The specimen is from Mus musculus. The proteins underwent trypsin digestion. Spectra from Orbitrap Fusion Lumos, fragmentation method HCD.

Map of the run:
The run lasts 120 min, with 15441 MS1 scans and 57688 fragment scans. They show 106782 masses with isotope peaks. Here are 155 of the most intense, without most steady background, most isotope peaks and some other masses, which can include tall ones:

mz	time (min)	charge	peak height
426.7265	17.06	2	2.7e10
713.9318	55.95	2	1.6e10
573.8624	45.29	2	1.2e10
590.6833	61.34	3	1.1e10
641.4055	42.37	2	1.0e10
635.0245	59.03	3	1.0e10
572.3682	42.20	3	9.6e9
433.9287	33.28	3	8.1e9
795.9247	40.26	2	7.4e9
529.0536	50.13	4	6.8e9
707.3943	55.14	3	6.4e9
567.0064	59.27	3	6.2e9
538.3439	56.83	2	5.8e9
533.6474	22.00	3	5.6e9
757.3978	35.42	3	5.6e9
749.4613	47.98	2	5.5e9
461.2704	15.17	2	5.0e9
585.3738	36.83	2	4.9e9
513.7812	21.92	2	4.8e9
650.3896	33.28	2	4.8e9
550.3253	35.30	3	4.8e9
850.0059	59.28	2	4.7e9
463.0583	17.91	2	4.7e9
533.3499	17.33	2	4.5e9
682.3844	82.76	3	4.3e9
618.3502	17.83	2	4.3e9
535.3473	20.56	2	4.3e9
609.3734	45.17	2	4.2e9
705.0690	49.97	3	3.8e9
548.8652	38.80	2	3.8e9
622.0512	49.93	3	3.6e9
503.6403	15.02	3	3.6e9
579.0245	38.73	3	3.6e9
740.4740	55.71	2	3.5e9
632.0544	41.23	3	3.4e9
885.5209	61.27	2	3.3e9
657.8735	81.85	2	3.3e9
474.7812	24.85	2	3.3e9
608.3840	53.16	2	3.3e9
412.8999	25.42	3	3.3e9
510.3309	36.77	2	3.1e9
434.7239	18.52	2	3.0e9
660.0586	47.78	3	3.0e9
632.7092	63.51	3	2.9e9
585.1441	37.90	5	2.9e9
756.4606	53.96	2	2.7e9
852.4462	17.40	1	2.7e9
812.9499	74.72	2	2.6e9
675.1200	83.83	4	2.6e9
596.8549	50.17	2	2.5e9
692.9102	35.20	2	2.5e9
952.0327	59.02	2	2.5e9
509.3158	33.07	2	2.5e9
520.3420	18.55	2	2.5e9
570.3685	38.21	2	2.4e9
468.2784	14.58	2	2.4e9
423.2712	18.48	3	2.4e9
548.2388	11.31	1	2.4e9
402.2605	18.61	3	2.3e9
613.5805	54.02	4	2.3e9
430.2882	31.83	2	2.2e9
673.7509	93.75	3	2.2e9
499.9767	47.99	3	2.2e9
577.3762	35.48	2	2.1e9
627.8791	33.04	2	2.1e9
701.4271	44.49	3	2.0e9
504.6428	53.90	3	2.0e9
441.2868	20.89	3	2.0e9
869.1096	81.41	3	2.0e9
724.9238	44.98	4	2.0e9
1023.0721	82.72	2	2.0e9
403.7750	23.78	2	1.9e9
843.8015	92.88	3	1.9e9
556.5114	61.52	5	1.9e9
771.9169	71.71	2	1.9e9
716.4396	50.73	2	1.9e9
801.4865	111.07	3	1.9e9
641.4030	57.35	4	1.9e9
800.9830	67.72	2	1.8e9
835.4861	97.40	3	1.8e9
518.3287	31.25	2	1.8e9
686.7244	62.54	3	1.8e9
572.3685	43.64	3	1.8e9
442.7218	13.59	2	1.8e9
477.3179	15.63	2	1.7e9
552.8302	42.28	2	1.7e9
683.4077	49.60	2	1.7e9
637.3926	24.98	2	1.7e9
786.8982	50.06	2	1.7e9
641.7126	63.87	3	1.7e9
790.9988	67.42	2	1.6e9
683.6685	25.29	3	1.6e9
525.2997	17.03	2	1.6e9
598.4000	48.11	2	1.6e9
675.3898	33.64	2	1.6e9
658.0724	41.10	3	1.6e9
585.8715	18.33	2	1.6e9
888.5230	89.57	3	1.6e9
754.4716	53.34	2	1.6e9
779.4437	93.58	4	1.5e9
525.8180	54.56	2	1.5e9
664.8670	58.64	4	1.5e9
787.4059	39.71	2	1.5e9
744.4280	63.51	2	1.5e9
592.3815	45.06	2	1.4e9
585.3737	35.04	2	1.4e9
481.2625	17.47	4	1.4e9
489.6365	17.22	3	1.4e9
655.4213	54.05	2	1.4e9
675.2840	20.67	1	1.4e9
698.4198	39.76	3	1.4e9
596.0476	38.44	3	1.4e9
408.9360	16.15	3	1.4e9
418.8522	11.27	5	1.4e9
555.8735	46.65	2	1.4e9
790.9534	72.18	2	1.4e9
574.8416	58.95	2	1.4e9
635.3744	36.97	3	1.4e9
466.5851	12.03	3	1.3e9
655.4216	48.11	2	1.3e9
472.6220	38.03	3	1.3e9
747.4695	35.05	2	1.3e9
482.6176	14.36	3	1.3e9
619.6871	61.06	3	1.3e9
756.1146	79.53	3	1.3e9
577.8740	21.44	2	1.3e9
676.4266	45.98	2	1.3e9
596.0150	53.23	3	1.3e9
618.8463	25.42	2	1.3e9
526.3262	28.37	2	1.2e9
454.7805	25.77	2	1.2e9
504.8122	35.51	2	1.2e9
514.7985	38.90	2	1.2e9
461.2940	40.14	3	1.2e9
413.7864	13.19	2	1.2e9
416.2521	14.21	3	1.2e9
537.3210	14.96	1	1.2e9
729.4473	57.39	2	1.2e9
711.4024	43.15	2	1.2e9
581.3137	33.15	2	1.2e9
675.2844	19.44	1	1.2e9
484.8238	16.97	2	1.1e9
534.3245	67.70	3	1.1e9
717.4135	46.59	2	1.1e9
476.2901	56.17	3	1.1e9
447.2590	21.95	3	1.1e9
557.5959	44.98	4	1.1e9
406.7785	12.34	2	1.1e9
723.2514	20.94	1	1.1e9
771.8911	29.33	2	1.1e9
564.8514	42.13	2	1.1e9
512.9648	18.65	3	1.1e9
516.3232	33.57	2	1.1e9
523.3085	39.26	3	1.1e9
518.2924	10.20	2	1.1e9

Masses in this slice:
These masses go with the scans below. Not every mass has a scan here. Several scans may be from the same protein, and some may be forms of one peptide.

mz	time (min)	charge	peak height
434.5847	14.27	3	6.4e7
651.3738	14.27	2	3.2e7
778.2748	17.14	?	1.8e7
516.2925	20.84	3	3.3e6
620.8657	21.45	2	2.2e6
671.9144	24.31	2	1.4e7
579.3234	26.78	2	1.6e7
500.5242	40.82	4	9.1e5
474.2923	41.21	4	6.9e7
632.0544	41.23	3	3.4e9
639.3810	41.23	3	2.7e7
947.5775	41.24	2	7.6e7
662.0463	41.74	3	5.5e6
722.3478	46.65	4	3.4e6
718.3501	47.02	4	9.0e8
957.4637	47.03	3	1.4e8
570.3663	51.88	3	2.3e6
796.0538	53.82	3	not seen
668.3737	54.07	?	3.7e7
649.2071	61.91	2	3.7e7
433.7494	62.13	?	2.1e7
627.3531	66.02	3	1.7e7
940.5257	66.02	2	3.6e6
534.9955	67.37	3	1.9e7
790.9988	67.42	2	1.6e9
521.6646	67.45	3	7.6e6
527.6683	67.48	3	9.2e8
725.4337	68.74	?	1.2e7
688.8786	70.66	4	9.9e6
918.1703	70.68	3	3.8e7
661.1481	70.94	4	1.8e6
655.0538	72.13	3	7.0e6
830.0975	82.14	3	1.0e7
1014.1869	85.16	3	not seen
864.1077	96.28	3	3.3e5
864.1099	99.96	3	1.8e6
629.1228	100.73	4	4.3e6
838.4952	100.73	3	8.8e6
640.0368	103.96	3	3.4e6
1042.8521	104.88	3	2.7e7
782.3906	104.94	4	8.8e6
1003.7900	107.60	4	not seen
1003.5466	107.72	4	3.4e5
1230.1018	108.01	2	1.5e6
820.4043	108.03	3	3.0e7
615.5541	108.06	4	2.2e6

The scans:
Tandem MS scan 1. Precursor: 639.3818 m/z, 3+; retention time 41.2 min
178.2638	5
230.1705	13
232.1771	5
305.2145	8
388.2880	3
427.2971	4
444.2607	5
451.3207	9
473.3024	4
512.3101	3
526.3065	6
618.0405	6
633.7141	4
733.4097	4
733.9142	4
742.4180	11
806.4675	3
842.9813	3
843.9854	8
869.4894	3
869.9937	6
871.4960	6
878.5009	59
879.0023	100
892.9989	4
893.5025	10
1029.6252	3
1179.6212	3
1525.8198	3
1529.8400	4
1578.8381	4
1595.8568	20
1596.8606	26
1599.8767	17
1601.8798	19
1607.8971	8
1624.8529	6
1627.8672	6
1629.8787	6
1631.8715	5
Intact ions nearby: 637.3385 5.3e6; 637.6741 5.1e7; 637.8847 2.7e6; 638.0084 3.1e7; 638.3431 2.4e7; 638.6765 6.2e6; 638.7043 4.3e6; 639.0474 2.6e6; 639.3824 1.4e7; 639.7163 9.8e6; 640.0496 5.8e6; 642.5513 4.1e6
Sequence: (tmtpro)-K(tmtpro)YEATLEK(tmtpro), carrying a sodium ion in place of a proton (+21.982 Da) at an undetermined site - less likely, 35%; alternatively none of these - more likely than not, 65%
Source protein: Albumin (Alb, P07724), if the peptide is right
Marked peaks:
mz,ion
305.2145,intact tag
451.3207,y1
526.3065,b3^2
633.7141,prec-NH3^3
733.4097,b7^2
733.9142,b7^2 13C
1179.6212,y7

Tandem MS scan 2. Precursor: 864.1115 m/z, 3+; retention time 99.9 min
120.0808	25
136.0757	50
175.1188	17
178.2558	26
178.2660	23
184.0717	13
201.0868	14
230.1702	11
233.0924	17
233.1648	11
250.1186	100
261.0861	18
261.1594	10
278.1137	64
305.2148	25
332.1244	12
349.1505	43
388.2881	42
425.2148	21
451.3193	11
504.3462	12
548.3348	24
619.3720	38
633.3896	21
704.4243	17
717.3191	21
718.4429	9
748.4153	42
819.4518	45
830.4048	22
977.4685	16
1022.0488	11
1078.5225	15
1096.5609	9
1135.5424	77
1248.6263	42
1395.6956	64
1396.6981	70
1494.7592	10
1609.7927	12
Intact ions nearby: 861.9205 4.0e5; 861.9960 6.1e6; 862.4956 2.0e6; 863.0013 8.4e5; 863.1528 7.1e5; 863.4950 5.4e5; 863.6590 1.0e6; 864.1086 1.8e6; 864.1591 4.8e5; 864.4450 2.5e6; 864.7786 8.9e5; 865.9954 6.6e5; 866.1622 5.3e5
Sequence: NYAEAK(tmtpro)DVFLGTFLYEYSR - almost certain, 99%
Source protein: Albumin (Alb, P07724)
Marked peaks:
mz,ion
120.0808,imm. F
136.0757,imm. Y
175.1188,y1
201.0868,int. AE
233.1648,int. FL-CO
250.1186,a2
261.0861,b2-NH3
261.1594,int. FL
278.1137,b2
305.2148,intact tag
332.1244,b3-NH3
349.1505,b3
425.2148,y3
504.3462,int. AK(tmtpro)
548.3348,int. K(tmtpro)D
619.3720,int. AK(tmtpro)D
633.3896,int. EAK(tmtpro)
704.4243,int. AEAK(tmtpro)
717.3191,y5
718.4429,int. AK(tmtpro)DV
748.4153,int. EAK(tmtpro)D
830.4048,y6
977.4685,y7
1078.5225,y8
1096.5609,b7
1135.5424,y9
1248.6263,y10
1395.6956,y11
1396.6981,y11 13C
1494.7592,y12
1609.7927,y13

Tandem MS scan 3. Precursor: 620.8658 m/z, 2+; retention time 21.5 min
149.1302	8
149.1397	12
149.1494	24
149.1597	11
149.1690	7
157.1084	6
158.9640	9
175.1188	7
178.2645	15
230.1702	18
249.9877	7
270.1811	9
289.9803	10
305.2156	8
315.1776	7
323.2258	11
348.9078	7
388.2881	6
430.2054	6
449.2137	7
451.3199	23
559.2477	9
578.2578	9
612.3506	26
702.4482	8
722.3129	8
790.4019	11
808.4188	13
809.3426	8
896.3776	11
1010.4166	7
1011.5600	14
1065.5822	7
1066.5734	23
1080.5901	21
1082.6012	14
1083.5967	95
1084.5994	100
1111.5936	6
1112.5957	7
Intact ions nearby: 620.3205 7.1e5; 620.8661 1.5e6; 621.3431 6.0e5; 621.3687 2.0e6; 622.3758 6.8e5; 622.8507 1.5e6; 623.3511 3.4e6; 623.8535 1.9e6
Sequence: RYEEIVK(tmtpro) - highly likely, 85%; alternatively none of these - less likely, 15%
Source protein: Elongation factor 1-alpha 1 (Eef1a1, P10126)
Marked peaks:
mz,ion
305.2156,intact tag
449.2137,b3
451.3199,y1
578.2578,b4
612.3506,prec-NH3^2
790.4019,b6
1084.5994,y6

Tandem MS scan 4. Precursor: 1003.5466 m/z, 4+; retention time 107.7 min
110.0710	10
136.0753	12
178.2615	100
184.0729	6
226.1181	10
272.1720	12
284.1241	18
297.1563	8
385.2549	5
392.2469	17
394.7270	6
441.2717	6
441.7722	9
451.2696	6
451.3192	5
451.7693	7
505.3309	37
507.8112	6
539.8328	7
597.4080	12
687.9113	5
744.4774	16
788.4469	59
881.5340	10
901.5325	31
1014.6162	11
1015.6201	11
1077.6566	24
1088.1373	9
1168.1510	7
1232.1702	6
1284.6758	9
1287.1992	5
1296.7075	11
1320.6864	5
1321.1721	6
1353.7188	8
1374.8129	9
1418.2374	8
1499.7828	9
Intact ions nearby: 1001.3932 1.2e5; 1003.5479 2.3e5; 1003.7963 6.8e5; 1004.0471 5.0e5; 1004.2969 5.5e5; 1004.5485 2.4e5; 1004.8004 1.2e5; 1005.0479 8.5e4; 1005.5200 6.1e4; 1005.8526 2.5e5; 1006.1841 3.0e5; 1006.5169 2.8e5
Sequence: (tmtpro)-SLPADILYEDQQC(cam)LVFRDVAPQAPVHFLVIPR - highly likely, 90%
Source protein: Adenosine 5'-monophosphoramidase HINT2 (Hint2, Q9D0S9)
Marked peaks:
mz,ion
110.0710,imm. H
136.0753,imm. Y
226.1181,int. PQ
272.1720,y2
284.1241,int. PAD
297.1563,int. APQ
385.2549,y3
392.2469,b1
441.2717,y7^2
505.3309,b2
597.4080,y5
744.4774,y6
788.4469,b5
881.5340,y7
901.5325,b6
1014.6162,b7
1015.6201,b7 13C
1077.6566,y9
1287.1992,y22-NH3^2

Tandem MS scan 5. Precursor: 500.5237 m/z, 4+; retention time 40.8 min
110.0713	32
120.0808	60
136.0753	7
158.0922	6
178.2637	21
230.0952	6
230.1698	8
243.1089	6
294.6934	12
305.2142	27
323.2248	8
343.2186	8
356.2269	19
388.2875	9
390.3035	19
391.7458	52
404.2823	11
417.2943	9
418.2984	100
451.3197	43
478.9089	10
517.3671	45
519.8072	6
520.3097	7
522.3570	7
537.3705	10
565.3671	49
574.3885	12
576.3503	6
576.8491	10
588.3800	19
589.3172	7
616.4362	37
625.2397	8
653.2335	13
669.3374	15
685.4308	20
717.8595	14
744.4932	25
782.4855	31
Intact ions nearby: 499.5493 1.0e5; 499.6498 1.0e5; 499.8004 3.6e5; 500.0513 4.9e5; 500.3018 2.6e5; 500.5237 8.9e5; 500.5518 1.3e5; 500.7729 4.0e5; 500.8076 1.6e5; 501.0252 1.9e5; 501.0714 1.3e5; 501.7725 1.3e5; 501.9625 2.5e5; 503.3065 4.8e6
Sequence: (tmtpro)-LFPC(cam)EEHPPHK(tmtpro) - almost certain, 99%
Source protein: BAG family molecular chaperone regulator 5 (Bag5, Q8CI32)
Marked peaks:
mz,ion
110.0713,imm. H
120.0808,imm. F
294.6934,y2^2
305.2142,intact tag
343.2186,y3^2
390.3035,a1
391.7458,y4^2
418.2984,b1
451.3197,y1
478.9089,y9^3
537.3705,a2
565.3671,b2
588.3800,y2
589.3172,y7^2
653.2335,int. PC(cam)EEH
669.3374,y8^2
685.4308,y3
717.8595,y9^2
782.4855,y4

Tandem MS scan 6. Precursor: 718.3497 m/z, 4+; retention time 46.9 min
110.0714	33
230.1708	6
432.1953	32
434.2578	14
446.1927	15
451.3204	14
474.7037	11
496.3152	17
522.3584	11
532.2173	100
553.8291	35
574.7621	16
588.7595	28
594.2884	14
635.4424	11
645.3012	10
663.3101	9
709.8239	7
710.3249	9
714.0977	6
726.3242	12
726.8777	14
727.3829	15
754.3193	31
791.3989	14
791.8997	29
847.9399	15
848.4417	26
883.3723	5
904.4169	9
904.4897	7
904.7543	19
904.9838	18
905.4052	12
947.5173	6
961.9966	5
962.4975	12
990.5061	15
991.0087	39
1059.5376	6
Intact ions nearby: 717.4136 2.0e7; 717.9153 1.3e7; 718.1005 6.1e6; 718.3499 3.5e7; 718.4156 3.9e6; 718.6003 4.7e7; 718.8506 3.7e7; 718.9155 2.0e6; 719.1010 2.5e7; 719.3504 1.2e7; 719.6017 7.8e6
Sequence: (tmtpro)-EC(cam)C(cam)HGDLLEC(cam)ADDRAELAK(tmtpro) - almost certain, 99%
Source protein: Albumin (Alb, P07724)
Marked peaks:
mz,ion
110.0714,imm. H
434.2578,b1
446.1927,b4^2
451.3204,y1
474.7037,b5^2
496.3152,y6^2
522.3584,y2
532.2173,b6^2
553.8291,y7^2
588.7595,b7^2
594.2884,b2
635.4424,y3
645.3012,b8^2
709.8239,b9^2
710.3249,b9^2 13C
714.0977,prec-NH3^4
726.3242,a3
726.8777,y10^2
727.3829,y10^2 13C
754.3193,b3
791.3989,y11^2
847.9399,y12^2
848.4417,y12^2 13C
904.4897,y13^2
961.9966,y14^2
962.4975,y14^2 13C
990.5061,y15^2

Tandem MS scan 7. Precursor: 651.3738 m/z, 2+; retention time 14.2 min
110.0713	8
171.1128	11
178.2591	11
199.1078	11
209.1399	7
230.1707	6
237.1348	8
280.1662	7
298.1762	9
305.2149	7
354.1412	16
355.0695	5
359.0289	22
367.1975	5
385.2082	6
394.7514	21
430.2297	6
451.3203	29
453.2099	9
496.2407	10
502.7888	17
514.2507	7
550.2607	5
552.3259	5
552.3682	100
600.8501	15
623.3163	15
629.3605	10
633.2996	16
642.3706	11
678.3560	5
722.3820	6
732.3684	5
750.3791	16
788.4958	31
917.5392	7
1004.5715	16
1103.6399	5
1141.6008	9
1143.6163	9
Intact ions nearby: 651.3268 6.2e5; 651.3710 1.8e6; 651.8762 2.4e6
Sequence: TPVSEHVTK(tmtpro) - almost certain, 99%
Source protein: Albumin (Alb, P07724)
Marked peaks:
mz,ion
110.0713,imm. H
171.1128,a2
199.1078,b2
209.1399,int. HV-CO
237.1348,int. HV
280.1662,b3-H2O
298.1762,b3
305.2149,intact tag
354.1412,int. SEH
367.1975,b4-H2O
385.2082,b4
394.7514,y4^2
451.3203,y1
453.2099,int. VSEH
496.2407,b5-H2O
502.7888,y6^2
514.2507,b5
550.2607,int. PVSEH
552.3259,y7^2
552.3682,y2
600.8501,y8^2
633.2996,b6-H2O
642.3706,prec-H2O^2
722.3820,a7
732.3684,b7-H2O
750.3791,b7
788.4958,y4
917.5392,y5
1004.5715,y6
1103.6399,y7

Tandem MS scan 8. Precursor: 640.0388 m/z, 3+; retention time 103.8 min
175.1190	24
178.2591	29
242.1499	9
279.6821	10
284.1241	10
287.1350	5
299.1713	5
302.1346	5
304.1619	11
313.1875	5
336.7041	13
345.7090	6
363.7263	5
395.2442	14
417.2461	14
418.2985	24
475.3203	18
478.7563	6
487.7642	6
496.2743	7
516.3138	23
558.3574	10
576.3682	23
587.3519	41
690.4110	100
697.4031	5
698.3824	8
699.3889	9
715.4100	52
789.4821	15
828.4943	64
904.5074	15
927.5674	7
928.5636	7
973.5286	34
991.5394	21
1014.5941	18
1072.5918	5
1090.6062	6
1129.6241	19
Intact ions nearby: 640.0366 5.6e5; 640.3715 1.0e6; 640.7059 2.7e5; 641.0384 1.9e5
Sequence: (tmtpro)-LGTNVDSVLQAVIER - almost certain, 99%
Source protein: Translation factor Guf1, mitochondrial (Guf1, Q8C3X4)
Marked peaks:
mz,ion
175.1190,y1
242.1499,int. LQ
284.1241,int. VDS-H2O
287.1350,y2-NH3
299.1713,int. QAV
302.1346,int. VDS
304.1619,y2
313.1875,int. LQA
417.2461,y3
418.2985,b1
475.3203,b2
516.3138,y4
558.3574,b3-H2O
576.3682,b3
587.3519,y5
690.4110,b4
697.4031,y6-H2O
698.3824,y6-NH3
715.4100,y6
789.4821,b5
828.4943,y7
904.5074,b6
927.5674,y8
928.5636,y8 13C
973.5286,b7-H2O
991.5394,b7
1014.5941,y9
1072.5918,b8-H2O
1090.6062,b8
1129.6241,y10

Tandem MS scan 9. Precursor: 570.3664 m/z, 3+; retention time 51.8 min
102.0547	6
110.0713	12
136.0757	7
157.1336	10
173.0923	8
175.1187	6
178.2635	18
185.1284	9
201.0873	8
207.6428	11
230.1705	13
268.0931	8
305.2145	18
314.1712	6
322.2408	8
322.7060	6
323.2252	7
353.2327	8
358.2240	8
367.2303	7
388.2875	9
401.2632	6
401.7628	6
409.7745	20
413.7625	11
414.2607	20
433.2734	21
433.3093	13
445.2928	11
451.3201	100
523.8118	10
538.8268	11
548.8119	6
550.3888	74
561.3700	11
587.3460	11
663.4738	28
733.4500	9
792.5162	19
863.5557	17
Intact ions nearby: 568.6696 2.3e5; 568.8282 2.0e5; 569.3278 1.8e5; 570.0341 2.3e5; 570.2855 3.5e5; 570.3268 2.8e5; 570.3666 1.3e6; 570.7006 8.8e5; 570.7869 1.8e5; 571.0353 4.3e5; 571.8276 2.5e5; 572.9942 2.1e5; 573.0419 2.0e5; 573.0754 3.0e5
Sequence: (tmtpro)-KQTALAELVK(tmtpro) - more likely than not, 75%; alternatively K(tmtpro)QTALAELVK(tmtpro) - less likely, 25%
These differ only in where the modification sits.
Source protein: Albumin (Alb, P07724)
Marked peaks (top candidate):
mz,ion
102.0547,imm. E
157.1336,int. AL-CO
173.0923,int. TA
185.1284,int. AL
201.0873,int. AE
305.2145,intact tag
314.1712,int. LAE
322.7060,b3-H2O^2
358.2240,b4-H2O^2
367.2303,b4^2
433.3093,b1
451.3201,y1
523.8118,b7^2
550.3888,y2
561.3700,b2
663.4738,y3
733.4500,b4
792.5162,y4
863.5557,y5

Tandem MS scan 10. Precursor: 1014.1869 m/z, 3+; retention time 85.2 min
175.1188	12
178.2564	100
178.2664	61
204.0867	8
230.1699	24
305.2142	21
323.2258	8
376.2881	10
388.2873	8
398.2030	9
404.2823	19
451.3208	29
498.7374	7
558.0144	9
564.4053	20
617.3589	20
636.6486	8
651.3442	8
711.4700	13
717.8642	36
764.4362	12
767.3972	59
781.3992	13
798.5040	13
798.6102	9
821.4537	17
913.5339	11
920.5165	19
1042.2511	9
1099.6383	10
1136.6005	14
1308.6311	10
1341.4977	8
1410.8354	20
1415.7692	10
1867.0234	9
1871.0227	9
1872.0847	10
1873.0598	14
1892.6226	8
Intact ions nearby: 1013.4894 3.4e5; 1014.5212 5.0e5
Sequence: (tmtpro)-VSC(cam)LGVTDDGM(ox)AVATGSWDSFLK(tmtpro) - highly likely, 90%
Source protein: Guanine nucleotide-binding protein G(I)/G(S)/G(T) subunit beta-1 (Gnb1, P62874) (or a close relative)
Marked peaks:
mz,ion
305.2142,intact tag
376.2881,a1
404.2823,b1
451.3208,y1
564.4053,y2
651.3442,b3
711.4700,y3
764.4362,b4
798.5040,y4
821.4537,b5
913.5339,y5
920.5165,b6
1136.6005,b8
1308.6311,b10
1415.7692,y10

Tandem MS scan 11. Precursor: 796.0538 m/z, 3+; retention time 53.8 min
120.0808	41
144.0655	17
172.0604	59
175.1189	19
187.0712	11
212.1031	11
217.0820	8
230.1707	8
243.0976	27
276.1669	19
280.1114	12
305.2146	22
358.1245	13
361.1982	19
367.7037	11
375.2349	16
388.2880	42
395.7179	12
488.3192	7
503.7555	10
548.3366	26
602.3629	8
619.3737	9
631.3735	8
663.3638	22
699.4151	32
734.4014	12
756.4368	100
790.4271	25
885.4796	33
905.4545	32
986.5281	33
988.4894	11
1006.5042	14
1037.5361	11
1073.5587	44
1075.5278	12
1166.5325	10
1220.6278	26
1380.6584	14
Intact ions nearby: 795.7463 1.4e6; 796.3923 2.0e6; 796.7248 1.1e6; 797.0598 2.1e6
Sequence: (tmtpro)-AADK(succ)DTC(cam)FSTEGPNLVTR - highly likely, 90%
Source protein: Albumin (Alb, P07724)
Marked peaks:
mz,ion
120.0808,imm. F
175.1189,y1
187.0712,int. AD
212.1031,int. PN
217.0820,int. DT
276.1669,y2
305.2146,intact tag
375.2349,y3
395.7179,b4^2
488.3192,y4
503.7555,b6^2
602.3629,y5
699.4151,y6
756.4368,y7
790.4271,b4
885.4796,y8
905.4545,b5
986.5281,y9
988.4894,b6-H2O
1006.5042,b6
1073.5587,y10
1166.5325,b7
1220.6278,y11
1380.6584,y12

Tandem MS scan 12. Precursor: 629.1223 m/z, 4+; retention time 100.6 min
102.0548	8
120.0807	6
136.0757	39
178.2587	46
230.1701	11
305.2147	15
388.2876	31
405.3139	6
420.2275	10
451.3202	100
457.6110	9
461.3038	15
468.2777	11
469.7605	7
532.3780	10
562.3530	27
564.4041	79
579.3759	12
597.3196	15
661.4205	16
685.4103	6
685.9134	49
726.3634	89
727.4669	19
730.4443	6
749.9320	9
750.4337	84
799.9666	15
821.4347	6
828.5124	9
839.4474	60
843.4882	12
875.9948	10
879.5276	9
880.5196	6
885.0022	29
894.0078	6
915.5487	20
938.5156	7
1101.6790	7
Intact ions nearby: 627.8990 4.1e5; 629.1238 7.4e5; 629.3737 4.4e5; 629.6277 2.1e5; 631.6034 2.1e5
Sequence: (tmtpro)-YEEIVK(tmtpro)EVSTYIK(tmtpro) - almost certain, 99%
Source protein: Elongation factor 1-alpha 1 (Eef1a1, P10126)
Marked peaks:
mz,ion
102.0548,imm. E
136.0757,imm. Y
305.2147,intact tag
451.3202,y1
468.2777,b1
532.3780,int. VK(tmtpro)
562.3530,int. K(tmtpro)E
564.4041,y2
597.3196,b2
661.4205,int. VK(tmtpro)E
685.9134,b6^2
726.3634,b3
727.4669,y3
750.4337,b7^2
799.9666,b8^2
821.4347,b4-H2O
828.5124,y4
839.4474,b4
843.4882,b9^2
885.0022,b10-H2O^2
894.0078,b10^2
915.5487,y5
938.5156,b5

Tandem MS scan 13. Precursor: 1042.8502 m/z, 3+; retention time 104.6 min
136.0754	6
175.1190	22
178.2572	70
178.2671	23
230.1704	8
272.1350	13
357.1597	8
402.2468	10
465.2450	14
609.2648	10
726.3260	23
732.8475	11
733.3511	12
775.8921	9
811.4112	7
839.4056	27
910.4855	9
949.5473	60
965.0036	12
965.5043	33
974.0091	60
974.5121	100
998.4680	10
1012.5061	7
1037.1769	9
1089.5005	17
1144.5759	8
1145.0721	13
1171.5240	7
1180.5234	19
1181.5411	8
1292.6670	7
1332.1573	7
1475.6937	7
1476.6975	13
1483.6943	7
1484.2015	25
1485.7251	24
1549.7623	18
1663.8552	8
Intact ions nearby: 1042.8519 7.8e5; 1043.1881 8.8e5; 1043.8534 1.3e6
Sequence: (tmtpro)-C(cam)C(cam)TLPEDQRLPC(cam)VEDYLSAILNR - highly likely, 90%
Source protein: Albumin (Alb, P07724)
Marked peaks:
mz,ion
136.0754,imm. Y
175.1190,y1
272.1350,y2-NH3
357.1597,int. PC(cam)V
402.2468,y3
465.2450,b1
726.3260,b3
732.8475,b9^2
733.3511,b9^2 13C
811.4112,a4
839.4056,b4
949.5473,y8
965.0036,y16-H2O^2
965.5043,y16-NH3^2
974.0091,y16^2
974.5121,y16^2 13C
1037.1769,prec-NH3^3
1089.5005,b15^2
1144.5759,y19^2
1145.0721,y19^2 13C
1180.5234,b7
1292.6670,y11
1476.6975,b22^2
1549.7623,y13

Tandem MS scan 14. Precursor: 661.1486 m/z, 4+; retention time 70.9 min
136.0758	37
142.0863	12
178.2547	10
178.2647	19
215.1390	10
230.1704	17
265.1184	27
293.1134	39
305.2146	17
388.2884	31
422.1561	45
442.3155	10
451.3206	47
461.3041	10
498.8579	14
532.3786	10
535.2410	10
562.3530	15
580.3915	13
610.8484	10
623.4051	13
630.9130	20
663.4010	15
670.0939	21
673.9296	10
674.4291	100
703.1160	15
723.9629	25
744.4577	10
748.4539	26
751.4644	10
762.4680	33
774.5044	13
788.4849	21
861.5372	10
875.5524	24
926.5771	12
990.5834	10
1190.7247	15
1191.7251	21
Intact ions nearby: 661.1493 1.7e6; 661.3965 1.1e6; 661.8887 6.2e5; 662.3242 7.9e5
Sequence: YEEIVK(tmtpro)EVSTYIK(tmtpro)K(tmtpro) - almost certain, 99%
Source protein: Elongation factor 1-alpha 1 (Eef1a1, P10126)
Marked peaks:
mz,ion
136.0758,imm. Y
265.1184,a2
293.1134,b2
305.2146,intact tag
422.1561,b3
442.3155,y2^2
451.3206,y1
498.8579,y3^2
532.3786,int. VK(tmtpro)
535.2410,b4
562.3530,int. K(tmtpro)E
580.3915,y4^2
630.9130,y5^2
670.0939,y9^3
674.4291,y6^2
703.1160,y10^3
723.9629,y7^2
748.4539,int. K(tmtpro)EVS
774.5044,int. EIVK(tmtpro)
788.4849,y8^2

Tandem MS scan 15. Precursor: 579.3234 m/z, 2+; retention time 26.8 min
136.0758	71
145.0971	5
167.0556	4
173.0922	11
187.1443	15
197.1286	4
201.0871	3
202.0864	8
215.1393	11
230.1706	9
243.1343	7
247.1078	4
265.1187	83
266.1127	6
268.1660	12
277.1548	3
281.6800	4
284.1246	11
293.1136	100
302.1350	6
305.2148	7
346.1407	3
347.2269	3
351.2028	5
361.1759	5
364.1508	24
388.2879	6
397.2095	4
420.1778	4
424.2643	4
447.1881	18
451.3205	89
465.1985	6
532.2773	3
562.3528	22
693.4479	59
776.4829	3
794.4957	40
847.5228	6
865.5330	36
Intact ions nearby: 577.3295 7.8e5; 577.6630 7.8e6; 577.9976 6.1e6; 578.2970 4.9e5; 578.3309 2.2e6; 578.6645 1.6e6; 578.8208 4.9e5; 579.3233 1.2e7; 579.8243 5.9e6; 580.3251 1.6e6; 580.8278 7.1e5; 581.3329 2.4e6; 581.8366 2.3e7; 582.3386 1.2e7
Sequence: YEATLEK(tmtpro) - highly likely, 90%
Source protein: Albumin (Alb, P07724)
Marked peaks:
mz,ion
136.0758,imm. Y
145.0971,int. AT-CO
173.0922,int. AT
187.1443,int. TL-CO
197.1286,int. TL-H2O
201.0871,int. EA
215.1393,int. TL
243.1343,int. LE
265.1187,a2
284.1246,int. EAT-H2O
293.1136,b2
302.1350,int. EAT
305.2148,intact tag
346.1407,b3-H2O
364.1508,b3
424.2643,y5-H2O^2
447.1881,b4-H2O
451.3205,y1
465.1985,b4
562.3528,y2-H2O
693.4479,y3
776.4829,y4-H2O
794.4957,y4
847.5228,y5-H2O
865.5330,y5

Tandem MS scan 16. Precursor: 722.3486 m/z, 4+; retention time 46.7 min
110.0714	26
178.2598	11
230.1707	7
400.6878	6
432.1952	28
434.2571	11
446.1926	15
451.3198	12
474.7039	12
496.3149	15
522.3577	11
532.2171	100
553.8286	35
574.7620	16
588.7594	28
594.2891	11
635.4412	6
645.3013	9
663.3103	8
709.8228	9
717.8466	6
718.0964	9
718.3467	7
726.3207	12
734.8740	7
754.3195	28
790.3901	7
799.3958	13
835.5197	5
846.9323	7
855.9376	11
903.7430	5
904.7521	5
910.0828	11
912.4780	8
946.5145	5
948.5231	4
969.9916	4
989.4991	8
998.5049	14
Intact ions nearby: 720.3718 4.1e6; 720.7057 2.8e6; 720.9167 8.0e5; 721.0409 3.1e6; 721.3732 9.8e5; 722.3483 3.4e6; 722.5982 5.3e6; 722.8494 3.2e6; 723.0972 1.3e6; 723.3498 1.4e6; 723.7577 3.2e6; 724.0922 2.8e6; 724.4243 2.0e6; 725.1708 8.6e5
Sequence: unknown

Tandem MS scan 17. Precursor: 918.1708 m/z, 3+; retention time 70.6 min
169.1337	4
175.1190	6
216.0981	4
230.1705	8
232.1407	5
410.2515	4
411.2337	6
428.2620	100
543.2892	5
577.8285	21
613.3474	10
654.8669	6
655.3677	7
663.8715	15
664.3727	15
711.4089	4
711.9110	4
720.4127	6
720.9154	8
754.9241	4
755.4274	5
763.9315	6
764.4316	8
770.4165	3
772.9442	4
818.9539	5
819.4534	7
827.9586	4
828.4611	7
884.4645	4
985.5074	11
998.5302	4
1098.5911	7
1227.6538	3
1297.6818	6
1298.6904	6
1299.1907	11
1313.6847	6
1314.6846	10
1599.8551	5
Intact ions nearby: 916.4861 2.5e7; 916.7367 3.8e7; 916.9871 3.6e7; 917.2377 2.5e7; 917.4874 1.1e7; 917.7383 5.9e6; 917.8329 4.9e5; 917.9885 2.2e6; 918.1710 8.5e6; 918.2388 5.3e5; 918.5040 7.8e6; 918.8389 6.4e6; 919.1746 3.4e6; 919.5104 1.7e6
Sequence: (tmtpro)-K(tmtpro)AC(cam)ADATLSQITNNIDPVGR - almost certain, 99%
Source protein: Guanine nucleotide-binding protein G(I)/G(S)/G(T) subunit beta-1 (Gnb1, P62874)
Marked peaks:
mz,ion
175.1190,y1
216.0981,int. SQ
232.1407,y2
410.2515,y4-H2O
411.2337,y4-NH3
428.2620,y4
543.2892,y5
577.8285,b5^2
613.3474,b6^2
654.8669,b7-H2O^2
655.3677,b7-H2O^2 13C
663.8715,b7^2
664.3727,b7^2 13C
711.4089,b8-H2O^2
711.9110,b8-H2O^2 13C
720.4127,b8^2
720.9154,b8^2 13C
754.9241,b9-H2O^2
755.4274,b9-H2O^2 13C
763.9315,b9^2
764.4316,b9^2 13C
770.4165,y7
818.9539,b10-H2O^2
819.4534,b10-H2O^2 13C
827.9586,b10^2
828.4611,b10^2 13C
884.4645,y8
985.5074,y9
1098.5911,y10
1313.6847,y12
1314.6846,y12 13C

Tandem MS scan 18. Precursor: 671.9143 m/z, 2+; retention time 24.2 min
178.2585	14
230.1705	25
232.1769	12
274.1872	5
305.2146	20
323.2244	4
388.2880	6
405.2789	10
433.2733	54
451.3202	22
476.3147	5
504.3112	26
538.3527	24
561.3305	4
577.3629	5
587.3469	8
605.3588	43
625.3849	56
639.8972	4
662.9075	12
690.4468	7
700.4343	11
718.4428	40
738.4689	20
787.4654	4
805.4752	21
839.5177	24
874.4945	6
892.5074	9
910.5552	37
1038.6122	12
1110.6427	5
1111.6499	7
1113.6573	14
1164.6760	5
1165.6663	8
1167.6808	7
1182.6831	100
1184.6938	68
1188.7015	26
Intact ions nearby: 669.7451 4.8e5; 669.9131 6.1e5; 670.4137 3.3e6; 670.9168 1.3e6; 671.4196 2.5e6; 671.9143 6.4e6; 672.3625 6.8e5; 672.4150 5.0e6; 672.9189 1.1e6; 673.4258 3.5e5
Sequence: (tmtpro)-QATISSK(tmtpro) - almost certain, 99%
Source protein: Albumin (Alb, P07724)
Marked peaks:
mz,ion
305.2146,intact tag
405.2789,a1
433.2733,b1
451.3202,y1
476.3147,a2
504.3112,b2
538.3527,y2
577.3629,a3
587.3469,b3-H2O
605.3588,b3
625.3849,y3
662.9075,prec-H2O^2
690.4468,a4
700.4343,b4-H2O
718.4428,b4
738.4689,y4
787.4654,b5-H2O
805.4752,b5
839.5177,y5
874.4945,b6-H2O
892.5074,b6
910.5552,y6

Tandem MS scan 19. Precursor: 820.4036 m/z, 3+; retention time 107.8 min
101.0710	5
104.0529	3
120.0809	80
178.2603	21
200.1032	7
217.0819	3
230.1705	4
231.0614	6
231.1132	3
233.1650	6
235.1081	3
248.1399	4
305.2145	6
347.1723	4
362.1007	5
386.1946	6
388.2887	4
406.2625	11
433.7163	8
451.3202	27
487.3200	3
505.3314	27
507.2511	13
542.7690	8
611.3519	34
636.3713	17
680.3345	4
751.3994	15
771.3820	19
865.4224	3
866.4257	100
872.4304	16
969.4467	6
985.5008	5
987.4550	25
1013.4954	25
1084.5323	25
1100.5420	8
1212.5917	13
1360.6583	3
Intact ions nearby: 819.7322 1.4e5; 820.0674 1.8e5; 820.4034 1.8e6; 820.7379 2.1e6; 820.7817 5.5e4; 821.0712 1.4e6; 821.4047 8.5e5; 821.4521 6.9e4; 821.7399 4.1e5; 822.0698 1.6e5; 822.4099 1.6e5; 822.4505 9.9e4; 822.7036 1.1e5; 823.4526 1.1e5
Sequence: (tmtpro)-TVMDDFAQFLDTC(cam)C(cam)K(tmtpro) - almost certain, 99%
Source protein: Albumin (Alb, P07724)
Marked peaks:
mz,ion
101.0710,imm. Q
104.0529,imm. M
120.0809,imm. F
200.1032,int. AQ
217.0819,int. DT
231.0614,int. DD
305.2145,intact tag
347.1723,int. FAQ
362.1007,int. MDD
386.1946,y3^2
406.2625,b1
451.3202,y1
487.3200,b2-H2O
505.3314,b2
611.3519,y2
636.3713,b3
751.3994,b4
771.3820,y3
866.4257,b5
872.4304,y4
969.4467,y5-H2O
985.5008,a6
987.4550,y5
1013.4954,b6
1084.5323,b7
1100.5420,y6
1212.5917,b8

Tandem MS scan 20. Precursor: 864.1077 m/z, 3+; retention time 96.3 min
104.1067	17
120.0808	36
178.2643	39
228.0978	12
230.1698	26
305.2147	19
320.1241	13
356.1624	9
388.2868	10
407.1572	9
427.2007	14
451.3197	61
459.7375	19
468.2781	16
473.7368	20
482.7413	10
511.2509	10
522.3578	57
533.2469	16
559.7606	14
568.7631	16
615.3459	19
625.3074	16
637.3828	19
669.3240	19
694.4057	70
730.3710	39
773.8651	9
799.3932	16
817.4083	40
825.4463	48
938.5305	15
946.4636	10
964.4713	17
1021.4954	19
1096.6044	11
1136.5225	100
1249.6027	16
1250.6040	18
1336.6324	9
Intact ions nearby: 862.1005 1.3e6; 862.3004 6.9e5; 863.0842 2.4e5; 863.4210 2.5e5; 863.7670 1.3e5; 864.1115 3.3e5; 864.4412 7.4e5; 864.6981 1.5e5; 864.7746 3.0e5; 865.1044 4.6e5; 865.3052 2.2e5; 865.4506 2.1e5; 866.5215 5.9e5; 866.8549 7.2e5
Sequence: none found
Part of the spectrum fits: (tmtpro)-YFDSFGDLSSASAIMGNAK(tmtpro) (3+), giving y1 451.3197, y2 522.3578, b2 615.3459, b3 730.3710, b4 817.4083, b5 964.4713, b6 1021.4954, b7 1136.5225, b8 1249.6027, b9 1336.6324

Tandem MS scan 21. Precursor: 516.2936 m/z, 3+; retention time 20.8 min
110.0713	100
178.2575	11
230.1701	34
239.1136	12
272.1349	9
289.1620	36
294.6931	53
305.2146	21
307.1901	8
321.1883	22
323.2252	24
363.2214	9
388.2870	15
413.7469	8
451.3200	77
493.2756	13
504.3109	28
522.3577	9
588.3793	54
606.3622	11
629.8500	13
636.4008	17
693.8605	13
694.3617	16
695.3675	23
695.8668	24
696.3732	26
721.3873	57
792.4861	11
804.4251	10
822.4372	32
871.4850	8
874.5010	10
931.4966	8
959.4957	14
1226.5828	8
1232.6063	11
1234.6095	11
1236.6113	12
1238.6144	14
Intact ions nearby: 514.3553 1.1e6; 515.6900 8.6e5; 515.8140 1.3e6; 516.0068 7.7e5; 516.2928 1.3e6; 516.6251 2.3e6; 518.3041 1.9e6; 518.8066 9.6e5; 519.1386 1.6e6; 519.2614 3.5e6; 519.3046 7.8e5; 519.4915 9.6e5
Sequence: (tmtpro)-GMLDTHHK(tmtpro) - almost certain, 99%
Source protein: Eukaryotic translation initiation factor 5 (Eif5, P59325)
Marked peaks:
mz,ion
110.0713,imm. H
239.1136,int. TH
294.6931,y2^2
305.2146,intact tag
363.2214,y3^2
413.7469,y4^2
451.3200,y1
493.2756,b2
588.3793,y2
606.3622,b3
721.3873,b4
804.4251,b5-H2O
822.4372,b5
931.4966,a6
959.4957,b6

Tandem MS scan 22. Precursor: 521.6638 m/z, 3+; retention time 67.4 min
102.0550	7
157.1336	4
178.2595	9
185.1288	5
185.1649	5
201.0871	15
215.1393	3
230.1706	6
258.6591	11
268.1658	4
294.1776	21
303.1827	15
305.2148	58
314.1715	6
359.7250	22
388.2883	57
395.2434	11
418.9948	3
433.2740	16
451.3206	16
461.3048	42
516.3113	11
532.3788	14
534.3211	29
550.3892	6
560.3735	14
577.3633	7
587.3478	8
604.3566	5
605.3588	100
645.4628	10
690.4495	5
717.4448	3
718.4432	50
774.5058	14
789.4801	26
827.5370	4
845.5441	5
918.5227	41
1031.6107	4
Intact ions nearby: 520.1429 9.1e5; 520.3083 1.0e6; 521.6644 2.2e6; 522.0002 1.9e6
Sequence: not identified

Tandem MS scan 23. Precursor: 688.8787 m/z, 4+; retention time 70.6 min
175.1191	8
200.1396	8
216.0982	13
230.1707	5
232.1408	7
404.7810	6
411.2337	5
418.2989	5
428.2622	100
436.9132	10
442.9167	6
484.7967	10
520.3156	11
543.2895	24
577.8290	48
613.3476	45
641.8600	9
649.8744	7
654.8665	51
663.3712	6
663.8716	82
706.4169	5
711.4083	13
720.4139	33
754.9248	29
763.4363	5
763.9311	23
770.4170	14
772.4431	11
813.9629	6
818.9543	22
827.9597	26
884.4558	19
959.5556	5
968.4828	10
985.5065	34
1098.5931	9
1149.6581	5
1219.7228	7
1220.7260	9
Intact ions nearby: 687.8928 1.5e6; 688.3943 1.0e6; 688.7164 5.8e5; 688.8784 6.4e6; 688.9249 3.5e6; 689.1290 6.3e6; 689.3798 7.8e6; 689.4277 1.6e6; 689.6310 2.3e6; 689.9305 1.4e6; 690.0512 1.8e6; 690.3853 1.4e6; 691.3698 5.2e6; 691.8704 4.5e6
The same neutral mass as scan 17, at another charge and at about the same time. The peaks in common include scan 17's y1, y2, y4, y5, y7, y8, y9 and y10.
Sequence: (tmtpro)-K(tmtpro)AC(cam)ADATLSQITNNIDPVGR - almost certain, 99%
Source protein: Guanine nucleotide-binding protein G(I)/G(S)/G(T) subunit beta-1 (Gnb1, P62874)
Marked peaks:
mz,ion
175.1191,y1
216.0982,int. SQ
232.1408,y2
404.7810,b2^2
411.2337,y4-NH3
428.2622,y4
484.7967,b3^2
520.3156,b4^2
543.2895,y5
577.8290,b5^2
613.3476,b6^2
654.8665,b7-H2O^2
663.8716,b7^2
711.4083,b8-H2O^2
720.4139,b8^2
754.9248,b9-H2O^2
763.9311,b9^2
770.4170,y7
818.9543,b10-H2O^2
827.9597,b10^2
884.4558,y8
968.4828,y9-NH3
985.5065,y9
1098.5931,y10

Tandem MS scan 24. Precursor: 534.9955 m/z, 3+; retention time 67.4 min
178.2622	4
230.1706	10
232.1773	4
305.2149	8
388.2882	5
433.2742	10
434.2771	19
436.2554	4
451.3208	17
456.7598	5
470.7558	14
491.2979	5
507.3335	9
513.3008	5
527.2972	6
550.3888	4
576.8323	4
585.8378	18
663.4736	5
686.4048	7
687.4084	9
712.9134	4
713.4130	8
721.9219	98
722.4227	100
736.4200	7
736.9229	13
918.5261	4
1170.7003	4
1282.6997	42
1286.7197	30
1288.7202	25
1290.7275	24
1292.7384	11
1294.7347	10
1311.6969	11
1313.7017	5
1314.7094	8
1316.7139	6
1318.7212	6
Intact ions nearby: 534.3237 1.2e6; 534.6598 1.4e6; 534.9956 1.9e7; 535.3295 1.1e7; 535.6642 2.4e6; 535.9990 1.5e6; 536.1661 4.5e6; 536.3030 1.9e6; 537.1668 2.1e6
Sequence: (tmtpro)-QTALAELVK(tmtpro) with a sodium ion in place of a proton (+21.982 Da) (unlocalised) - about even, 40%; alternatively none of these - about even, 60%
Source protein: Albumin (Alb, P07724), if the peptide is right
Marked peaks:
mz,ion
305.2149,intact tag
433.2742,b1
451.3208,y1
491.2979,y6-NH3^2
550.3888,y2
663.4736,y3
1170.7003,y8

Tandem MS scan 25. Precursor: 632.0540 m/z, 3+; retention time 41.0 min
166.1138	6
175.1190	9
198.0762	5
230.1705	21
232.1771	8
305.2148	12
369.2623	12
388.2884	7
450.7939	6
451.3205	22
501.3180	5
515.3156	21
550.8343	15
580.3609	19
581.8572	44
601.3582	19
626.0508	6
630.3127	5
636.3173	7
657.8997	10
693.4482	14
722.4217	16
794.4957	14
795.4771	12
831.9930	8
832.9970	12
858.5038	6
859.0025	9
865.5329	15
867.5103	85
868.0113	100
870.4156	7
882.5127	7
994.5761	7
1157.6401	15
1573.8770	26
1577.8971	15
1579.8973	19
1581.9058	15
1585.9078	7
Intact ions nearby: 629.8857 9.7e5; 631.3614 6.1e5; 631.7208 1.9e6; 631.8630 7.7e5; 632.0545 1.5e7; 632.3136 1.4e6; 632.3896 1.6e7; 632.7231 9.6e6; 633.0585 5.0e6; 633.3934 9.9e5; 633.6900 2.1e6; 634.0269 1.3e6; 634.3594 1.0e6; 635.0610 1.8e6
Relative to scan 15, the neutral mass is about 736.51 Da heavier. The peaks in common include scan 15's y1, y3, y4 and y5.
Sequence: (tmtpro)-K(tmtpro)YEATLEK(tmtpro) - almost certain, 99%
Source protein: Albumin (Alb, P07724)
Marked peaks:
mz,ion
305.2148,intact tag
369.2623,b1^2
450.7939,b2^2
451.3205,y1
515.3156,b3^2
550.8343,b4^2
580.3609,y2
601.3582,b5^2
626.0508,prec-H2O^3
657.8997,b6^2
693.4482,y3
722.4217,b7^2
794.4957,y4
865.5329,y5
994.5761,y6
1157.6401,y7

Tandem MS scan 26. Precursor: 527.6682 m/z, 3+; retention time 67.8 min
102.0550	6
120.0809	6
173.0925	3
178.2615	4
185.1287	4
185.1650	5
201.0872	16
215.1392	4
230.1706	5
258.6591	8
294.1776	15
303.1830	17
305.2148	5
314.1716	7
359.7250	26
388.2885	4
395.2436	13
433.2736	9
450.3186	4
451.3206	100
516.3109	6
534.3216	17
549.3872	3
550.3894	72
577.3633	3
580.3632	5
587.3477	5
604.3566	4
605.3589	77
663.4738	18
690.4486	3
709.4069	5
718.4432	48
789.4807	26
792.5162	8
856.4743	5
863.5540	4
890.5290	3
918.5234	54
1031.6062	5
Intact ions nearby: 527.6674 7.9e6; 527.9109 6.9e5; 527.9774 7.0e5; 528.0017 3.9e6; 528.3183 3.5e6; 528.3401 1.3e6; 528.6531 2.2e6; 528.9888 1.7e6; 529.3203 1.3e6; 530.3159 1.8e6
Sequence: (tmtpro)-QTALAELVK(tmtpro) - almost certain, 99%
Source protein: Albumin (Alb, P07724)
Marked peaks:
mz,ion
102.0550,imm. E
173.0925,int. TA
185.1287,int. AL
201.0872,int. AE
305.2148,intact tag
314.1716,int. LAE
433.2736,b1
451.3206,y1
516.3109,b2-H2O
534.3216,b2
550.3894,y2
577.3633,a3
587.3477,b3-H2O
605.3589,b3
663.4738,y3
690.4486,a4
718.4432,b4
789.4807,b5
792.5162,y4
863.5540,y5
890.5290,a6
918.5234,b6
1031.6062,b7

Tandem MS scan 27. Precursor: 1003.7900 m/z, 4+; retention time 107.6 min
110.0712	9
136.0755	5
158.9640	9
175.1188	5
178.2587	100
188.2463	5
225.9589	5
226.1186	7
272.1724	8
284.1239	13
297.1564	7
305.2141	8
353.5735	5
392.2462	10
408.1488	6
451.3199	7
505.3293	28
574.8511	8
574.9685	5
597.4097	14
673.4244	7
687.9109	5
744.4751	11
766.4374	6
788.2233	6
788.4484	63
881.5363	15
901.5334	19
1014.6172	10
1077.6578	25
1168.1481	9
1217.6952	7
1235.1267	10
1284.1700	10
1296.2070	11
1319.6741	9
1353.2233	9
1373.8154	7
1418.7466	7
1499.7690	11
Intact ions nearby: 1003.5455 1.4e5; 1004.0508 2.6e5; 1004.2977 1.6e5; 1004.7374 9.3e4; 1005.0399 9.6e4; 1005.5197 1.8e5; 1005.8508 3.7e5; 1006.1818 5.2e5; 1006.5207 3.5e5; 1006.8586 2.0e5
Sequence: (tmtpro)-SLPADILYEDQQC(cam)LVFRDVAPQ(deam)APVHFLVIPR - about even, 50%; alternatively (tmtpro)-SLPADILYEDQ(deam)QC(cam)LVFRDVAPQAPVHFLVIPR - less likely, 15%; alternatively (tmtpro)-SLPADILYEDQQ(deam)C(cam)LVFRDVAPQAPVHFLVIPR - less likely, 15%; alternatively (tmtpro)-SLPADILYEDQQC(cam)LVFRDVAPQAPVHFLVIPR with an M+1 precursor - less likely, 10%
Source protein: Adenosine 5'-monophosphoramidase HINT2 (Hint2, Q9D0S9)
Marked peaks (top candidate):
mz,ion
110.0712,imm. H
136.0755,imm. Y
175.1188,y1
272.1724,y2
284.1239,int. PAD
305.2141,intact tag
392.2462,b1
505.3293,b2
574.8511,y10^2
597.4097,y5
673.4244,b4
744.4751,y6
788.4484,b5
881.5363,y7
901.5334,b6
1014.6172,b7
1077.6578,y9
1168.1481,y20^2
1284.1700,b19^2
1296.2070,y22^2
1319.6741,b20^2
1499.7690,y25^2

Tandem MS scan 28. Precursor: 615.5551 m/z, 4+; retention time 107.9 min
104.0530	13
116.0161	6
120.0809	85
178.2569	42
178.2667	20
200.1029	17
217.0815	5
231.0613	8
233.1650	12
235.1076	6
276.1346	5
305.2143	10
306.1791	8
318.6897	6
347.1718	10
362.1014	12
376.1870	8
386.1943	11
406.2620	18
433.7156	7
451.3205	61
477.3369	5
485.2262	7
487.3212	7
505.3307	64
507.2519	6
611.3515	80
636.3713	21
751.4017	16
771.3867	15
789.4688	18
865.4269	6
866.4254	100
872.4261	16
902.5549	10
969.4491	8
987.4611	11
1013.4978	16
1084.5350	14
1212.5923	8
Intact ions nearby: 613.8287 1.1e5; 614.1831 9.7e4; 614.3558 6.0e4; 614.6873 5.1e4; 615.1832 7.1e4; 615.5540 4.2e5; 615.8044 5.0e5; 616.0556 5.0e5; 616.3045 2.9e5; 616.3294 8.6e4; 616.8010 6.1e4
The same neutral mass as scan 19, at another charge and at about the same time. Recurring here: that scan's b7, b8, y1, y2, y3, y3^2, y4 and y5.
Sequence: (tmtpro)-TVMDDFAQFLDTC(cam)C(cam)K(tmtpro) - almost certain, 99%
Source protein: Albumin (Alb, P07724)
Marked peaks:
mz,ion
104.0530,imm. M
120.0809,imm. F
200.1029,int. AQ
217.0815,int. DT
231.0613,int. DD
276.1346,int. QF
305.2143,intact tag
306.1791,y2^2
347.1718,int. FAQ
362.1014,int. MDD
376.1870,int. FLD
386.1943,y3^2
406.2620,b1
451.3205,y1
477.3369,a2
485.2262,y5-H2O^2
487.3212,b2-H2O
505.3307,b2
611.3515,y2
636.3713,b3
751.4017,b4
771.3867,y3
866.4254,b5
872.4261,y4
969.4491,y5-H2O
987.4611,y5
1013.4978,b6
1084.5350,b7
1212.5923,b8

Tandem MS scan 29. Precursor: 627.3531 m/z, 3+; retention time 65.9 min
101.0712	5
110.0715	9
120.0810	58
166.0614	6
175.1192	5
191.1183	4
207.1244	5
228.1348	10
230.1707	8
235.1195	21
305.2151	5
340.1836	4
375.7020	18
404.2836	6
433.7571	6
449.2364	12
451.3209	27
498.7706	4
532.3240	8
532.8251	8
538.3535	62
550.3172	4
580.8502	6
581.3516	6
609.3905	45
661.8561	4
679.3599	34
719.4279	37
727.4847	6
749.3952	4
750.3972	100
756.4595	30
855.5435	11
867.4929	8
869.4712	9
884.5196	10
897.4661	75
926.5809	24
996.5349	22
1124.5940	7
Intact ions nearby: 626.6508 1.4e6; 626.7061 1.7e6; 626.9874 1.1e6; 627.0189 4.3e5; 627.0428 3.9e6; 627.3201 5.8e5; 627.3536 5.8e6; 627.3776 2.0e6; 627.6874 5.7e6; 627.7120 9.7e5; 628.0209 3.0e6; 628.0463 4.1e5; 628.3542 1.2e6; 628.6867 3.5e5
Sequence: (tmtpro)-STGEAFVQFASK(tmtpro) - almost certain, 99%
Source protein: Heterogeneous nuclear ribonucleoprotein H3 (Hnrnph3, D3Z3N4)
Marked peaks:
mz,ion
101.0712,imm. Q
120.0810,imm. F
228.1348,int. VQ
305.2151,intact tag
433.7571,y5-H2O^2
451.3209,y1
538.3535,y2
550.3172,b3
609.3905,y3
679.3599,b4
750.3972,b5
756.4595,y4
867.4929,y5-NH3
869.4712,a6
884.5196,y5
897.4661,b6
996.5349,b7
1124.5940,b8

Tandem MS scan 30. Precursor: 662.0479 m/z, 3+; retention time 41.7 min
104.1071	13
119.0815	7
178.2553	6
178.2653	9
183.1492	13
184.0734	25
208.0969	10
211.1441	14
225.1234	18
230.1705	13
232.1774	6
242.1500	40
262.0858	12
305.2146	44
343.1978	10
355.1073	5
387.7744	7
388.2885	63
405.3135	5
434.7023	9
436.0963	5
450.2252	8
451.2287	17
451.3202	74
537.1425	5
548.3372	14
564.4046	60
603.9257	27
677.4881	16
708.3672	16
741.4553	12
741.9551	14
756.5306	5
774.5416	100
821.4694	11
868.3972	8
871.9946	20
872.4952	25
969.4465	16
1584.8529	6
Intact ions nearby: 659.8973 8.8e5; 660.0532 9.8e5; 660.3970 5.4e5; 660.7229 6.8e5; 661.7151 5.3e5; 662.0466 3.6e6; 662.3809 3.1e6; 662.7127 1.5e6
Sequence: LQTC(cam)C(cam)DK(tmtpro)PLLK(tmtpro) - almost certain, 99%
Source protein: Albumin (Alb, P07724)
Marked peaks:
mz,ion
183.1492,int. PL-CO
211.1441,int. PL
225.1234,b2-NH3
242.1500,b2
262.0858,int. TC(cam)
305.2146,intact tag
343.1978,b3
387.7744,y4^2
436.0963,int. C(cam)C(cam)D
451.3202,y1
537.1425,int. TC(cam)C(cam)D
548.3372,int. DK(tmtpro)
564.4046,y2
603.9257,y5^2
677.4881,y3
708.3672,int. C(cam)DK(tmtpro)
741.4553,y7^2
741.9551,y7^2 13C
756.5306,y4-H2O
774.5416,y4
821.4694,y8^2
868.3972,int. C(cam)C(cam)DK(tmtpro)
871.9946,y9^2
872.4952,y9^2 13C

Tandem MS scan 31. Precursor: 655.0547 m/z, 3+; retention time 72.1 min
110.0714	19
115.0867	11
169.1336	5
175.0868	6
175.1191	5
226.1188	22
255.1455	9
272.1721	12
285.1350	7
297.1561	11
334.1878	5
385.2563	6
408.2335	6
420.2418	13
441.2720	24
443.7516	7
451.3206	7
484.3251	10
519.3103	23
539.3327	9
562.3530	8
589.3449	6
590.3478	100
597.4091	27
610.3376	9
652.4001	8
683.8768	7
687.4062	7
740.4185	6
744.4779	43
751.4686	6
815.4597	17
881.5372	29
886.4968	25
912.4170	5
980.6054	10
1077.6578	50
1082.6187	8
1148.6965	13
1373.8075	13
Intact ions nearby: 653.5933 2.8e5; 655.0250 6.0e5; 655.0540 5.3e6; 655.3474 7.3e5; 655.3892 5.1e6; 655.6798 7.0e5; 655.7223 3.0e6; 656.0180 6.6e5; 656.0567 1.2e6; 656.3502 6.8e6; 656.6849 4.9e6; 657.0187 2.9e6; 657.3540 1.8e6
Against scan 4, the neutral mass is about 2048.02 Da lighter. Recurring here: that scan's y2, y3, y5, y6, y7, y7^2 and y9.
Sequence: (tmtpro)-DVAPQAPVHFLVIPR - almost certain, 99%
Source protein: Adenosine 5'-monophosphoramidase HINT2 (Hint2, Q9D0S9)
Marked peaks:
mz,ion
110.0714,imm. H
175.1191,y1
226.1188,int. PQ
255.1455,y2-NH3
272.1721,y2
285.1350,int. HF
297.1561,int. APQ
334.1878,int. PVH
385.2563,y3
420.2418,b1
441.2720,y7^2
484.3251,y4
519.3103,b2
539.3327,y9^2
562.3530,a3
590.3478,b3
597.4091,y5
610.3376,b9^2
683.8768,b10^2
687.4062,b4
740.4185,b11^2
744.4779,y6
815.4597,b5
881.5372,y7
886.4968,b6
980.6054,y8
1077.6578,y9
1082.6187,b8
1148.6965,y10
1373.8075,y12

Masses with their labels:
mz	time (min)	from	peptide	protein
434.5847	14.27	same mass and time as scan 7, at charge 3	TPVSEHVTK(tmtpro)	Alb
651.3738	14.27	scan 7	TPVSEHVTK(tmtpro)	Alb
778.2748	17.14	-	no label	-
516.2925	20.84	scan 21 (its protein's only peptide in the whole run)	(tmtpro)-GMLDTHHK(tmtpro)	Eif5 (rests on one peptide)
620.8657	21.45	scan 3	RYEEIVK(tmtpro)	Eef1a1
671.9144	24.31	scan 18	(tmtpro)-QATISSK(tmtpro)	Alb
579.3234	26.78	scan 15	YEATLEK(tmtpro)	Alb
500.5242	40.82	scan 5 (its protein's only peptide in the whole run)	(tmtpro)-LFPC(cam)EEHPPHK(tmtpro)	Bag5 (rests on one peptide)
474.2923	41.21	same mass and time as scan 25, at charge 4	(tmtpro)-K(tmtpro)YEATLEK(tmtpro)	Alb
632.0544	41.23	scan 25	(tmtpro)-K(tmtpro)YEATLEK(tmtpro)	Alb
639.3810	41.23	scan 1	(tmtpro)-K(tmtpro)YEATLEK(tmtpro) plus a sodium ion in place of a proton (+21.982 Da), site not determined (only a guess)	Alb, if the peptide is right
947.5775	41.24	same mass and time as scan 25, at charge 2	(tmtpro)-K(tmtpro)YEATLEK(tmtpro)	Alb
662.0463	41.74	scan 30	LQTC(cam)C(cam)DK(tmtpro)PLLK(tmtpro)	Alb
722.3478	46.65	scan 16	no label	-
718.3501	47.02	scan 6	(tmtpro)-EC(cam)C(cam)HGDLLEC(cam)ADDRAELAK(tmtpro)	Alb
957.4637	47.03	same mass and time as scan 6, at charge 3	(tmtpro)-EC(cam)C(cam)HGDLLEC(cam)ADDRAELAK(tmtpro)	Alb
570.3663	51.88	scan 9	(tmtpro)-KQTALAELVK(tmtpro) (site uncertain)	Alb
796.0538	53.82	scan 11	(tmtpro)-AADK(succ)DTC(cam)FSTEGPNLVTR	Alb
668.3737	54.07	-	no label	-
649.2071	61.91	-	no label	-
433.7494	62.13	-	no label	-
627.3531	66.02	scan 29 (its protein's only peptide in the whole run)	(tmtpro)-STGEAFVQFASK(tmtpro)	Hnrnph3 (rests on one peptide)
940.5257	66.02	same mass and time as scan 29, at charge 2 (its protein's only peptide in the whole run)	(tmtpro)-STGEAFVQFASK(tmtpro)	Hnrnph3 (rests on one peptide)
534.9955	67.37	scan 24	(tmtpro)-QTALAELVK(tmtpro) and a sodium ion in place of a proton (+21.982 Da), position not fixed by the fragments (only a guess)	Alb, if the peptide is right
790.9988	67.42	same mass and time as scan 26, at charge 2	(tmtpro)-QTALAELVK(tmtpro)	Alb
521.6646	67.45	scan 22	no label	-
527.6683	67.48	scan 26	(tmtpro)-QTALAELVK(tmtpro)	Alb
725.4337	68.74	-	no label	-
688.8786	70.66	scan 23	(tmtpro)-K(tmtpro)AC(cam)ADATLSQITNNIDPVGR	Gnb1
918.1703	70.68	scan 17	(tmtpro)-K(tmtpro)AC(cam)ADATLSQITNNIDPVGR	Gnb1
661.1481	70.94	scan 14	YEEIVK(tmtpro)EVSTYIK(tmtpro)K(tmtpro)	Eef1a1
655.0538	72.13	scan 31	(tmtpro)-DVAPQAPVHFLVIPR	Hint2
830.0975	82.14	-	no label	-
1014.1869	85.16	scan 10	(tmtpro)-VSC(cam)LGVTDDGM(ox)AVATGSWDSFLK(tmtpro)	Gnb1 (or a close relative)
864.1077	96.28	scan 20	no label	-
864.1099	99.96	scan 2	NYAEAK(tmtpro)DVFLGTFLYEYSR	Alb
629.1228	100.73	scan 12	(tmtpro)-YEEIVK(tmtpro)EVSTYIK(tmtpro)	Eef1a1
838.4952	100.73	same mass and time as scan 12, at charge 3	(tmtpro)-YEEIVK(tmtpro)EVSTYIK(tmtpro)	Eef1a1
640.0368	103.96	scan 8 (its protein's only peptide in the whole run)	(tmtpro)-LGTNVDSVLQAVIER	Guf1 (rests on one peptide)
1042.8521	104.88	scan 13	(tmtpro)-C(cam)C(cam)TLPEDQRLPC(cam)VEDYLSAILNR	Alb
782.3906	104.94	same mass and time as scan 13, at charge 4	(tmtpro)-C(cam)C(cam)TLPEDQRLPC(cam)VEDYLSAILNR	Alb
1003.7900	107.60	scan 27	(tmtpro)-SLPADILYEDQQC(cam)LVFRDVAPQ(deam)APVHFLVIPR (modification uncertain)	Hint2
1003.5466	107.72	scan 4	(tmtpro)-SLPADILYEDQQC(cam)LVFRDVAPQAPVHFLVIPR	Hint2
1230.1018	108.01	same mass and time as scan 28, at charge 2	(tmtpro)-TVMDDFAQFLDTC(cam)C(cam)K(tmtpro)	Alb
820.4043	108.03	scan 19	(tmtpro)-TVMDDFAQFLDTC(cam)C(cam)K(tmtpro)	Alb
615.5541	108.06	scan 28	(tmtpro)-TVMDDFAQFLDTC(cam)C(cam)K(tmtpro)	Alb

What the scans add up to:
- Scans 2, 6, 7, 9, 11, 13, 15, 18, 19, 25, 26, 28 and 30: 12 peptides of Albumin (Alb, P07724). These scans cover residues 268-286, 292-309, 342-360, 376-383, 461-483, 491-499, 549-558 and 570-602 of its 608 residues. Scans 1 and 24 may belong here too.
- Scans 3, 12 and 14: 3 peptides of Elongation factor 1-alpha 1 (Eef1a1, P10126). These scans cover residues 166-180 of its 462 residues.
- Scans 4, 27 and 31: 2 peptides of Adenosine 5'-monophosphoramidase HINT2 (Hint2, Q9D0S9). These scans cover residues 63-94 of its 163 residues.
- Scans 10, 17 and 23: 2 peptides of Guanine nucleotide-binding protein G(I)/G(S)/G(T) subunit beta-1 (Gnb1, P62874). These scans cover residues 23-42 and 315-337 of its 340 residues. 1 of the peptides could also come from a close relative.